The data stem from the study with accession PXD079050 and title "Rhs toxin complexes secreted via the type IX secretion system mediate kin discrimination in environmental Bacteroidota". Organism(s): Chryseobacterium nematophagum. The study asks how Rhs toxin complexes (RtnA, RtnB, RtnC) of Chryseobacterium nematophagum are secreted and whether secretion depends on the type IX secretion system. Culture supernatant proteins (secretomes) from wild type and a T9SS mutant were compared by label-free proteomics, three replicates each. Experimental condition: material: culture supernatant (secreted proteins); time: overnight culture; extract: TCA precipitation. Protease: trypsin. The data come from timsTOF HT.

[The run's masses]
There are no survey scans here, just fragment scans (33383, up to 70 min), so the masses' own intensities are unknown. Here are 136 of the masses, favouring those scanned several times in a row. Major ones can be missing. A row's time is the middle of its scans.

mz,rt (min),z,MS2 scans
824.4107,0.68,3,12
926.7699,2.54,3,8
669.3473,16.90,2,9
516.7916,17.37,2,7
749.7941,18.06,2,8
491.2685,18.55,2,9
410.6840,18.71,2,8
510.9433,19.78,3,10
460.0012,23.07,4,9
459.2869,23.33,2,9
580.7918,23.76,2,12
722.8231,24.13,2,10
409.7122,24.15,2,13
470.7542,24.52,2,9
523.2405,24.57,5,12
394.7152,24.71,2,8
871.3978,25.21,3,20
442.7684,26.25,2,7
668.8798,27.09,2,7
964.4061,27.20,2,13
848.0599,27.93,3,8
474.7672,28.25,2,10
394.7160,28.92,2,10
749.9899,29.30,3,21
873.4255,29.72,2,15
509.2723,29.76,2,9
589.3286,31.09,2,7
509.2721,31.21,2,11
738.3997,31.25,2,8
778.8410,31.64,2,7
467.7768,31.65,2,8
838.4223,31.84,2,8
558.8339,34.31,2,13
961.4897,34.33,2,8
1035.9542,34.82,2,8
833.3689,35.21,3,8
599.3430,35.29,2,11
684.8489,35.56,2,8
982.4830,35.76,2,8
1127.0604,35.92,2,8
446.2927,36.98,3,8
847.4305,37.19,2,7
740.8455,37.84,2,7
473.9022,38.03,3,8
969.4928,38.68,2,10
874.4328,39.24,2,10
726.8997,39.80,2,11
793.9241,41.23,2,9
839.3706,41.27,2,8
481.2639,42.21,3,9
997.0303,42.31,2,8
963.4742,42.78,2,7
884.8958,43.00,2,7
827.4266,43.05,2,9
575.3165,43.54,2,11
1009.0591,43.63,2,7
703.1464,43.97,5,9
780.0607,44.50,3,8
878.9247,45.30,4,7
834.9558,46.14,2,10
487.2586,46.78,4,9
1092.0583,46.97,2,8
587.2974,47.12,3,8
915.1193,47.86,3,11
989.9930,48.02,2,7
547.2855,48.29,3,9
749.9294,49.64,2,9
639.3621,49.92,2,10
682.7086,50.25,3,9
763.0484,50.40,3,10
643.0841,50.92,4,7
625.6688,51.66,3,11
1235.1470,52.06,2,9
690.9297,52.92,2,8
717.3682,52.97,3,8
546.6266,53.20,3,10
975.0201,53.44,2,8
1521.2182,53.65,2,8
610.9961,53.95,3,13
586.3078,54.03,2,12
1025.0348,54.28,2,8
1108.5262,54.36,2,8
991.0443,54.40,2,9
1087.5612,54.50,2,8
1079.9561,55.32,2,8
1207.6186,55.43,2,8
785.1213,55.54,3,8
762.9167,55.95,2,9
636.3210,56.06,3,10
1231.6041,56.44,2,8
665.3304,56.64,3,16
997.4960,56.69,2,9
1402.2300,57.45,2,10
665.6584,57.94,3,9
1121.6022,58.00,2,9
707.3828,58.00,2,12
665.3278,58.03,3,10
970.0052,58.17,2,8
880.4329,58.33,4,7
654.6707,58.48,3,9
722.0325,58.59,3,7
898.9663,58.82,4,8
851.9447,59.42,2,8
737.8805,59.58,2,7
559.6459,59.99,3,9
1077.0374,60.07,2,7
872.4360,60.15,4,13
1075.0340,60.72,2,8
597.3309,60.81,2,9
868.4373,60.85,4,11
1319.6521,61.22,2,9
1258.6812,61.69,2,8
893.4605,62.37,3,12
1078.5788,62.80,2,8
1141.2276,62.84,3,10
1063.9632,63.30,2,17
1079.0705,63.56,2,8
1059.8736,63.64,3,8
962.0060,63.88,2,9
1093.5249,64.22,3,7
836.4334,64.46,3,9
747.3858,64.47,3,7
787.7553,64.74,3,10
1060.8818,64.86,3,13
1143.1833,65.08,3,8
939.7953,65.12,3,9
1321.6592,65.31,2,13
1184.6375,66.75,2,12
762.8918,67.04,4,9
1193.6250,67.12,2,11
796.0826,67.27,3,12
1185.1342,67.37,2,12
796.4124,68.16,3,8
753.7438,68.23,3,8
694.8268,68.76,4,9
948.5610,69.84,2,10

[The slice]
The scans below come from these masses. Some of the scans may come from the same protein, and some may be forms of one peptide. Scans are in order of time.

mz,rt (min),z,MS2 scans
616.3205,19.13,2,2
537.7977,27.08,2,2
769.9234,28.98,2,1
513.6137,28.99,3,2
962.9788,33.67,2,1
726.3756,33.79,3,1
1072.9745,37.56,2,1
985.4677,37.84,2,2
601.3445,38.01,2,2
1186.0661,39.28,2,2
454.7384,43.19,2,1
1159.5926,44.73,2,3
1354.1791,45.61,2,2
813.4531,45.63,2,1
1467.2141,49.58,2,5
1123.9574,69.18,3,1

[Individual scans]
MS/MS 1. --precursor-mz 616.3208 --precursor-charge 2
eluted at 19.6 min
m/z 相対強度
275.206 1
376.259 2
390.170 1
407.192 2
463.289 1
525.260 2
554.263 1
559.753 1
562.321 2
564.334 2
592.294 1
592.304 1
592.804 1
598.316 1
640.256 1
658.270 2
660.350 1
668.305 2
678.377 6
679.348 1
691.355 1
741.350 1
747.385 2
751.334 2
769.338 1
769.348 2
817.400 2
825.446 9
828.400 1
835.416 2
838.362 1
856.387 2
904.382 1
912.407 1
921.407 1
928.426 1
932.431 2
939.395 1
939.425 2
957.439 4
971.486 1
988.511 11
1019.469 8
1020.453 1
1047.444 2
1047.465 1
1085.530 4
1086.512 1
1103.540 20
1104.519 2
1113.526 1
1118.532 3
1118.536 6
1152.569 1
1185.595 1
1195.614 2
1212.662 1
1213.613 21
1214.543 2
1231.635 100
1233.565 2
Peak identities: 562.321 (y5); 691.355 (y6); 817.400 (y8-H2O); 835.416 (y8); 932.431 (y9); 1019.469 (y10); 1085.530 (b11); 1118.532 (y11)
Matches: {"IVSD[Dehydrated]SGETVNTK": "25%", "IVS[Dehydrated]DSGETVNTK": "10%"}

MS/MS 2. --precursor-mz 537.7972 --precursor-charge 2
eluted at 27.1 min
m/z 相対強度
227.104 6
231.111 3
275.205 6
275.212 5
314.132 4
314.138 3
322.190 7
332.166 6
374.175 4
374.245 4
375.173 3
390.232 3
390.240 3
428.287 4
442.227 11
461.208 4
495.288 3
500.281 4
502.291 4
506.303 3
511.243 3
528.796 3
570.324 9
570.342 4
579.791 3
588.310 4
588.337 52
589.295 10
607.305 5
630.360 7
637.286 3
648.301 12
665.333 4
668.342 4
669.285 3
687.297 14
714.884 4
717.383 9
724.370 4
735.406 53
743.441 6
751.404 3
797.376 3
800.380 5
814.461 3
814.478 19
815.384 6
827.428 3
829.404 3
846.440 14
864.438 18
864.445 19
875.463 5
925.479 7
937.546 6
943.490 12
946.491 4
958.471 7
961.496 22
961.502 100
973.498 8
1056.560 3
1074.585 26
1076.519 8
Peak identities: 227.104 (internal-PE); 275.205 (y2); 314.132 (internal-PTD); 390.232 (y3); 442.227 (internal-PTDK); 528.796 (prec-H2O²⁺); 570.324 (y5-H2O); 588.337 (y5); 687.297 (internal-PEFPTD); 717.383 (y6-H2O); 735.406 (y6); 800.380 (b7); 846.440 (y7-H2O); 864.445 (y7); 943.490 (y8-H2O); 961.502 (y8); 1074.585 (prec)
Matches: {"LPEFPTDKK": "99%"}

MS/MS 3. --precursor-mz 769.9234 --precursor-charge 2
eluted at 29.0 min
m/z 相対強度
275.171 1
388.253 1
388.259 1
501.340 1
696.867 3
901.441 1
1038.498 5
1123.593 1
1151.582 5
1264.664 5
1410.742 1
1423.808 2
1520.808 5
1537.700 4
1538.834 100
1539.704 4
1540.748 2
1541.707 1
Peak identities: 275.171 (y2); 388.253 (y3); 501.340 (y4); 696.867 (b12²⁺); 901.441 (b8); 1038.498 (b9); 1123.593 (a10); 1151.582 (b10); 1264.664 (b11); 1423.808 (y12); 1538.834 (prec)
Matches: {"DLNRDSVTHIIQK": "99%"}

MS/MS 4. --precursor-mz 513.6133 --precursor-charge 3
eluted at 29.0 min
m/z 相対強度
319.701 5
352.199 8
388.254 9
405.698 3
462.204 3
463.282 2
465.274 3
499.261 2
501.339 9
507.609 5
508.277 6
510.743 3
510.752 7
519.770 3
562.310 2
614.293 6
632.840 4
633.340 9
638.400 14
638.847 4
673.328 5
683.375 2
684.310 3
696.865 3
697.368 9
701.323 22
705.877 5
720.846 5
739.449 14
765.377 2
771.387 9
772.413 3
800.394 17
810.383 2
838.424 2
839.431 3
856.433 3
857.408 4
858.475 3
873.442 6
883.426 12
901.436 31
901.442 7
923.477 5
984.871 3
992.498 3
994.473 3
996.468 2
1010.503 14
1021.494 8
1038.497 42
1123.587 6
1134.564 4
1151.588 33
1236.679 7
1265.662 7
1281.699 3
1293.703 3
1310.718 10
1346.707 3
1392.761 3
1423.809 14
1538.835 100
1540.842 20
The same neutral mass as scan 3, in a different charge state and at about the same time. Shared peaks include that scan's b8, b9, b10, b12²⁺, y3, y4 and y12.
Peak identities: 319.701 (y5²⁺); 352.199 (internal-THI); 388.254 (y3); 463.282 (y8²⁺); 499.261 (b4); 501.339 (y4); 507.609 (prec-H2O³⁺); 510.743 (b9-H2O²⁺); 614.293 (b5); 632.840 (b11²⁺); 638.400 (y5); 673.328 (a6); 696.865 (b12²⁺); 701.323 (b6); 739.449 (y6); 800.394 (b7); 873.442 (a8); 883.426 (b8-H2O); 901.436 (b8); 1010.503 (a9); 1038.497 (b9); 1123.587 (a10); 1134.564 (b10-NH3); 1151.588 (b10); 1293.703 (y11-NH3); 1310.718 (y11); 1423.809 (y12); 1538.835 (prec)
Matches: {"DLNRDSVTHIIQK": "99%"}

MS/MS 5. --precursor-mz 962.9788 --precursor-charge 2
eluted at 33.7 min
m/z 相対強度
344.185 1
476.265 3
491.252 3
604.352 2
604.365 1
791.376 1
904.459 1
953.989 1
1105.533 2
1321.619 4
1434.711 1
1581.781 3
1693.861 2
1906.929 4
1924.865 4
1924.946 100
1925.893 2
Peak identities: 344.185 (b3); 476.265 (y4); 491.252 (b4); 604.352 (y5); 791.376 (y15²⁺); 904.459 (y9); 1105.533 (y11); 1321.619 (y13); 1434.711 (y14); 1581.781 (y15); 1924.946 (prec)
Matches: {"TEIFISESNGGADKPGFR": "90%"}

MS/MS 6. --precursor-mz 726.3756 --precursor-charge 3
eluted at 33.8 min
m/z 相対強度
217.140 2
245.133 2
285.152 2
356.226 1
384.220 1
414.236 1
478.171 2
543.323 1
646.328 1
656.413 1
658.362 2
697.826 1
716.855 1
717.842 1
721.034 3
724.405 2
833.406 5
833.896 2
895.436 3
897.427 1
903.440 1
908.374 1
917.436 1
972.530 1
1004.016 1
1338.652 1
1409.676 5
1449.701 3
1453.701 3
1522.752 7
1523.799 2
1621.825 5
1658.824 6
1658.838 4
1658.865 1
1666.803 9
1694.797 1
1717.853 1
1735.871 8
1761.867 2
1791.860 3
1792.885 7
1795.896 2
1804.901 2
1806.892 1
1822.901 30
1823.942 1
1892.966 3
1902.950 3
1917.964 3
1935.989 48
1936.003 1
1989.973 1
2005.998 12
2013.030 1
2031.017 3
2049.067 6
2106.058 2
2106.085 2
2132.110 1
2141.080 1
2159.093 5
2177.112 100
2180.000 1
Peak identities: 285.152 (b3); 384.220 (b4); 724.405 (b7); 833.406 (y14²⁺); 895.436 (b16²⁺); 1004.016 (y17²⁺); 1453.701 (y12); 1658.824 (b15); 1892.966 (y16); 1902.950 (b17); 1989.973 (y17-NH3); 2013.030 (b18-H2O); 2031.017 (b18); 2106.058 (y18); 2177.112 (prec)
Matches: {"AVNVKPDNGRDSIYEMIQK": "90%"}
Likely co-fragmented peptide: MIISNVIADRADEQDAYKK/3 at m/z 727.37, with 245.133 (b2); 658.362 (b6); 1409.676 (y12); 1522.752 (y13); 1621.825 (y14); 1735.871 (y15); 1822.901 (y16); 1935.989 (y17); 2049.067 (y18)

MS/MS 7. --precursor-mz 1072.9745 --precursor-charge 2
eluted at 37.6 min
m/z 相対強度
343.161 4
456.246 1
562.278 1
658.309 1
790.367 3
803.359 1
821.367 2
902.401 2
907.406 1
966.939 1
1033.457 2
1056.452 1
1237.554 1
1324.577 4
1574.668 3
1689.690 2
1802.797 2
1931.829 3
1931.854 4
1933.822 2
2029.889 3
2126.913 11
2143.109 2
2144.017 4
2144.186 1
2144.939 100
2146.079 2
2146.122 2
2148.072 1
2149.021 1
Peak identities: 343.161 (b3); 456.246 (b4); 562.278 (y4); 658.309 (b6); 790.367 (y6); 803.359 (b7-H2O); 821.367 (b7); 1033.457 (y8); 1237.554 (y10); 1324.577 (y11); 1574.668 (y13); 1689.690 (y14); 1802.797 (y15); 1931.829 (y16); 2144.939 (prec)
Matches: {"NVEIDSYSGFQDNNHFMK": "99%"}

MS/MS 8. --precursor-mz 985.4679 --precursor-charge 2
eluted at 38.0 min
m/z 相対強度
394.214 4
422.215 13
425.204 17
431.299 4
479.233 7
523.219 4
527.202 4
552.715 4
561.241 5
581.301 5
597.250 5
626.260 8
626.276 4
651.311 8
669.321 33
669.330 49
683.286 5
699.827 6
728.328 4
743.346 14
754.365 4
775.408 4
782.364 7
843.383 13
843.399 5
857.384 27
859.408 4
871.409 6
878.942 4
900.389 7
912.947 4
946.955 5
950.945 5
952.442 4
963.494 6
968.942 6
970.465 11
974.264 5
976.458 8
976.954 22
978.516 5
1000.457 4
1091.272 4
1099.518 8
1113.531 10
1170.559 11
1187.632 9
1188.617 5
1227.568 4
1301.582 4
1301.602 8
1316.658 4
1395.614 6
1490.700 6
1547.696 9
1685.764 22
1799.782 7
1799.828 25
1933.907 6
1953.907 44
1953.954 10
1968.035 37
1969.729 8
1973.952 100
Peak identities: 422.215 (b4); 425.204 (y3); 479.233 (b5); 523.219 (internal-PFYD); 651.311 (b12²⁺); 669.321 (y5); 699.827 (b13²⁺); 743.346 (b7); 782.364 (y6-H2O); 843.383 (y14²⁺); 857.384 (y7); 871.409 (b8); 900.389 (y15²⁺); 952.442 (y8-H2O); 970.465 (y8); 976.458 (prec-H2O²⁺); 976.954 (prec-NH3²⁺); 1000.457 (b9); 1099.518 (y9); 1113.531 (b10); 1170.559 (b11); 1227.568 (y10); 1301.602 (b12); 1685.764 (y14); 1799.828 (y15)
Matches: {"AVNHGTYQQ[Deamidated]IGMPFYDK": "99%"}

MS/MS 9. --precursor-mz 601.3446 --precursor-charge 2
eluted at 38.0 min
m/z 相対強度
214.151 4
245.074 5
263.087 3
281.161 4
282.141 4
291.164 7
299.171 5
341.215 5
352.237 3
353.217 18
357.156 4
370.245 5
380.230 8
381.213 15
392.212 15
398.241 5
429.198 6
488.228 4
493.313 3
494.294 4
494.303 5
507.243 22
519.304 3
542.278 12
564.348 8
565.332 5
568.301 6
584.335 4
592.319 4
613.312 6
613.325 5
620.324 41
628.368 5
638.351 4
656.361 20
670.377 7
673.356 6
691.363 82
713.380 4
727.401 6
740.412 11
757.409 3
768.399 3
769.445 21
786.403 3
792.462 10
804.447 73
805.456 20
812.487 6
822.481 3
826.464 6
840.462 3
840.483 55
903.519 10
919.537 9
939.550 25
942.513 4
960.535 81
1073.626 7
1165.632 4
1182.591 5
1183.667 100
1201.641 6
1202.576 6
Peak identities: 214.151 (a2); 281.161 (b3-H2O); 282.141 (b3-NH3); 291.164 (y3); 299.171 (b3); 370.245 (a4); 380.230 (b4-H2O); 381.213 (b4-NH3); 392.212 (y4); 398.241 (b4); 493.313 (b5-H2O); 494.294 (b5-NH3); 507.243 (y5); 564.348 (b6-H2O); 565.332 (b6-NH3); 620.324 (y6); 673.356 (y7-H2O); 691.363 (y7); 792.462 (b8-H2O); 804.447 (y8); 805.456 (y8 isotope); 903.519 (y9); 942.513 (y10-H2O); 960.535 (y10); 1073.626 (y11)
Matches: {"QIGVIALDTSGK": "99%"}

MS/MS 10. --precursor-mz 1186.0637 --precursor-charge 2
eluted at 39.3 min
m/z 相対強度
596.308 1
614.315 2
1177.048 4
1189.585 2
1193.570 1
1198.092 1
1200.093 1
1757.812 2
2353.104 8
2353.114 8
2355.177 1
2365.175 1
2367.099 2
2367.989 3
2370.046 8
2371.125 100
Peak identities: 596.308 (b6-H2O); 614.315 (b6); 1177.048 (prec-H2O²⁺); 1757.812 (y16); 2371.125 (prec)
Matches: {"ENASLVPN[Deamidated]GTHQLSSGTGFYYK": "35%", "ENASLVPNGTHQ[Deamidated]LSSGTGFYYK": "10%"}

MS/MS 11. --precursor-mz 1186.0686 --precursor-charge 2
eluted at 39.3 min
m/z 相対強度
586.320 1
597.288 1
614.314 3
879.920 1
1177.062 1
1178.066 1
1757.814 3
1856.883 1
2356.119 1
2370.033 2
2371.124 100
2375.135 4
Peak identities: 586.320 (a6); 597.288 (b6-NH3); 614.314 (b6); 1177.062 (prec-H2O²⁺); 1757.814 (y16); 1856.883 (y17); 2371.124 (prec)
Matches: {"ENASLVPN[Deamidated]GTHQLSSGTGFYYK": "45%", "ENASLVPNGTHQ[Deamidated]LSSGTGFYYK": "10%"}

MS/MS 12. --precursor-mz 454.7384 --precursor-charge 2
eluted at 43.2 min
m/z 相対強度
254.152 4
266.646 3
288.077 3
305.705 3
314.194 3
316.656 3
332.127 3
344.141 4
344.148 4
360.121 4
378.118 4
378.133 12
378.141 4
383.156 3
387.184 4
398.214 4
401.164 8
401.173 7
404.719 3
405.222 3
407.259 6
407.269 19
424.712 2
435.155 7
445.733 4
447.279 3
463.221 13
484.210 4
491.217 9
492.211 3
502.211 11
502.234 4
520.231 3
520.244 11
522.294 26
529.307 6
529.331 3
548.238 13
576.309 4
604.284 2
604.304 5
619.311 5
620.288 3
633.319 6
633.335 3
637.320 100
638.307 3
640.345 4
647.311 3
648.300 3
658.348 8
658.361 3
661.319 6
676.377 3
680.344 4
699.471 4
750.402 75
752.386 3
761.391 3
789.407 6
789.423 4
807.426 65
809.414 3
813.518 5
Peak identities: 254.152 (b3-H2O); 344.148 (internal-LDD); 378.133 (internal-DDF); 387.184 (b4); 401.164 (internal-GLDD); 407.269 (y3); 445.733 (prec-H2O²⁺); 484.210 (b5-H2O); 491.217 (internal-LDDF); 502.211 (b5); 522.294 (y4); 619.311 (y5-H2O); 620.288 (y5-NH3); 637.320 (y5); 750.402 (y6); 789.407 (y7-H2O); 807.426 (y7)
Matches: {"TGLDDFLK": "99%"}

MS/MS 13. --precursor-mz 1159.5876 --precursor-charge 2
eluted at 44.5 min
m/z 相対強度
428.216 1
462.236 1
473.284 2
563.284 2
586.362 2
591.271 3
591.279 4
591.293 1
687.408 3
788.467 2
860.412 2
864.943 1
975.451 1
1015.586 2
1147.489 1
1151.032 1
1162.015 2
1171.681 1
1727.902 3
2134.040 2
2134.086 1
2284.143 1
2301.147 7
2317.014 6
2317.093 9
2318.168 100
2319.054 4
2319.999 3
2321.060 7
Peak identities: 462.236 (b4); 473.284 (y4); 563.284 (a5); 586.362 (y5); 591.279 (b5); 687.408 (y6); 788.467 (y7); 860.412 (b8); 975.451 (b9); 1015.586 (y9); 1147.489 (b11); 1171.681 (y11); 1727.902 (y17); 2134.040 (y20); 2318.168 (prec)
Matches: {"IAYNEPATN[Deamidated]GDGVNLTTIQGIR": "98%"}

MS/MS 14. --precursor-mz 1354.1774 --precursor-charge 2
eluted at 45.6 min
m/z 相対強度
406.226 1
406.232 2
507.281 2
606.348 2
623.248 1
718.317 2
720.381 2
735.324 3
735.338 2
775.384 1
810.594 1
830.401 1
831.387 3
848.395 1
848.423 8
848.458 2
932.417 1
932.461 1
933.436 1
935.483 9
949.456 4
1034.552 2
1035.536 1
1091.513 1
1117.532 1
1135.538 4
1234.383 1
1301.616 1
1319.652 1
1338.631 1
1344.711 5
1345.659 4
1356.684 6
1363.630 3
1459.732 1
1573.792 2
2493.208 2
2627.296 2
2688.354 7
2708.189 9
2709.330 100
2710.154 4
Peak identities: 406.232 (y4); 507.281 (y5); 606.348 (y6); 718.317 (b6-NH3); 720.381 (y7); 735.338 (b6); 830.401 (b7-H2O); 831.387 (b7-NH3); 848.423 (b7); 848.458 (y8); 935.483 (y9); 949.456 (b8); 1034.552 (y10); 1117.532 (b9-H2O); 1135.538 (b9); 1344.711 (y13); 1345.659 (prec-NH3²⁺); 1363.630 (b11)
Matches: {"YSQNELLTWNNPNVVSQNVTTASK": "99%"}

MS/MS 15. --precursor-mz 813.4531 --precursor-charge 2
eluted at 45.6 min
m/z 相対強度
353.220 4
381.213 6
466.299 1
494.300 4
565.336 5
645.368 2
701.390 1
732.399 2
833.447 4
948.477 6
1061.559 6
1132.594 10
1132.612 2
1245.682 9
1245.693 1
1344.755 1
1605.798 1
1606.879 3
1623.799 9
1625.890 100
Peak identities: 353.220 (a4); 381.213 (b4); 494.300 (b5); 565.336 (b6); 645.368 (y6); 701.390 (y14²⁺); 732.399 (y7); 833.447 (y8); 948.477 (y9); 1061.559 (y10); 1132.594 (y11); 1245.682 (y12); 1344.755 (y13); 1625.890 (prec)
Matches: {"[Gln->pyro-Glu]-QIGVIALDTSGKEVGR": "99%"}

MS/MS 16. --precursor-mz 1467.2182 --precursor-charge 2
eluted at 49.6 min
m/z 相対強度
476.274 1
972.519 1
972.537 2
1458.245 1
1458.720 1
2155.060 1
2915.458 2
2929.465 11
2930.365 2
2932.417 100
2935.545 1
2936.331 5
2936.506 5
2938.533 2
Peak identities: 476.274 (y4); 972.537 (y9); 1458.720 (prec-NH3²⁺)
Matches: {"QGDVVSVTNSEYDLYYGAPSNVVLDTK": "60%"}

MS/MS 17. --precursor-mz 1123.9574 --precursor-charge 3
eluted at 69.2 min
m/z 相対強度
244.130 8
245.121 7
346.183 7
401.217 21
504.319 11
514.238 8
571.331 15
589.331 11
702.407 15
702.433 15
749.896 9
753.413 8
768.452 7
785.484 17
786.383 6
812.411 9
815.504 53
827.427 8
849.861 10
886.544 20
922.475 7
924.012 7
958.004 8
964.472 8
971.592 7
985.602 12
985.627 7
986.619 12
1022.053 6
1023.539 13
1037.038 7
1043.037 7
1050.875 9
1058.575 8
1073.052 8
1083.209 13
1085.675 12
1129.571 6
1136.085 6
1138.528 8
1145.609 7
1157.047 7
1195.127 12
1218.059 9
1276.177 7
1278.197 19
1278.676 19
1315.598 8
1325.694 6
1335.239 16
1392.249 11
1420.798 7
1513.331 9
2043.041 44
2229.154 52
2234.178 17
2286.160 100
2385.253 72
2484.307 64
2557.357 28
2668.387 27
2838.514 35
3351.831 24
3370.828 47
Peak identities: 244.130 (internal-VGS); 401.217 (b4-H2O); 571.331 (b6-H2O); 589.331 (b6); 702.407 (b7); 753.413 (y7); 815.504 (b8); 886.544 (b9); 922.475 (y17²⁺); 958.004 (y18²⁺); 985.602 (b10); 1278.197 (y25²⁺); 1325.694 (y26-H2O²⁺); 2043.041 (y19); 2229.154 (y21); 2286.160 (y22); 2385.253 (y23); 2484.307 (y24); 2668.387 (y26); 2838.514 (y28)
Matches: {"SLFAIGLLAVVGSVQAQNVLVHVDDAATTFVSK": "90%"}

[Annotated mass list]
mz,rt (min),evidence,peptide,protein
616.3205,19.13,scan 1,IVSD[Dehydrated]SGETVNTK (only a guess),"T9SS C-terminal target domain-containing protein (A0A3M7LCL1), if the peptide is right"
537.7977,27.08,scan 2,LPEFPTDKK,Protease complex subunit PrcB family protein (A0A3M7L7Q8)
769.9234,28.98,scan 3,DLNRDSVTHIIQK,Nicotinamidase (A0A3M7LFD1)
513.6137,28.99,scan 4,DLNRDSVTHIIQK,Nicotinamidase (A0A3M7LFD1)
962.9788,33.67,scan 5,TEIFISESNGGADKPGFR,Protease complex subunit PrcB family protein (A0A3M7L7Q8)
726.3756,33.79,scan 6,AVNVKPDNGRDSIYEMIQK,Nicotinamidase (A0A3M7LFD1)
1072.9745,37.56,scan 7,NVEIDSYSGFQDNNHFMK,Nicotinamidase (A0A3M7LFD1)
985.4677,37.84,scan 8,AVNHGTYQQ[Deamidated]IGMPFYDK,T9SS C-terminal target domain-containing protein (A0A3M7LCL1)
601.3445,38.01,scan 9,QIGVIALDTSGK,T9SS C-terminal target domain-containing protein (A0A3M7LCL1)
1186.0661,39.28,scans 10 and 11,ENASLVPN[Deamidated]GTHQLSSGTGFYYK (only a guess),"T9SS C-terminal target domain-containing protein (A0A3M7LCL1), if the peptide is right"
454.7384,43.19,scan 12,TGLDDFLK,Nicotinamidase (A0A3M7LFD1)
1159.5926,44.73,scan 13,IAYNEPATN[Deamidated]GDGVNLTTIQGIR,T9SS C-terminal target domain-containing protein (A0A3M7LCL1)
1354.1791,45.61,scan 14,YSQNELLTWNNPNVVSQNVTTASK,T9SS C-terminal target domain-containing protein (A0A3M7LCL1)
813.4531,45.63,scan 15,[Gln->pyro-Glu]-QIGVIALDTSGKEVGR,T9SS C-terminal target domain-containing protein (A0A3M7LCL1)
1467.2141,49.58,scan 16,QGDVVSVTNSEYDLYYGAPSNVVLDTK (uncertain),"T9SS C-terminal target domain-containing protein (A0A3M7LCL1), if the peptide is right"
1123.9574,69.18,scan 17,SLFAIGLLAVVGSVQAQNVLVHVDDAATTFVSK,T9SS C-terminal target domain-containing protein (A0A3M7LCL1)

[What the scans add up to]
- Scans 2 and 5: 2 peptides of Protease complex subunit PrcB family protein (D1632_14570, A0A3M7L7Q8). These scans cover residues 30-47 and 74-82 of its 152 residues.
- Scans 3, 4, 6, 7 and 12: 4 peptides of Nicotinamidase (D1632_11120, A0A3M7LFD1). These scans cover residues 96-108, 111-136 and 177-195 of its 201 residues.
- Scans 8, 9, 13, 14, 15 and 17: 6 peptides of T9SS C-terminal target domain-containing protein (D1632_04700, A0A3M7LCL1). These scans cover residues 4-36, 138-154, 172-195, 300-321 and 412-427 of its 653 residues. Scans 1, 10, 11 and 16 may belong here too.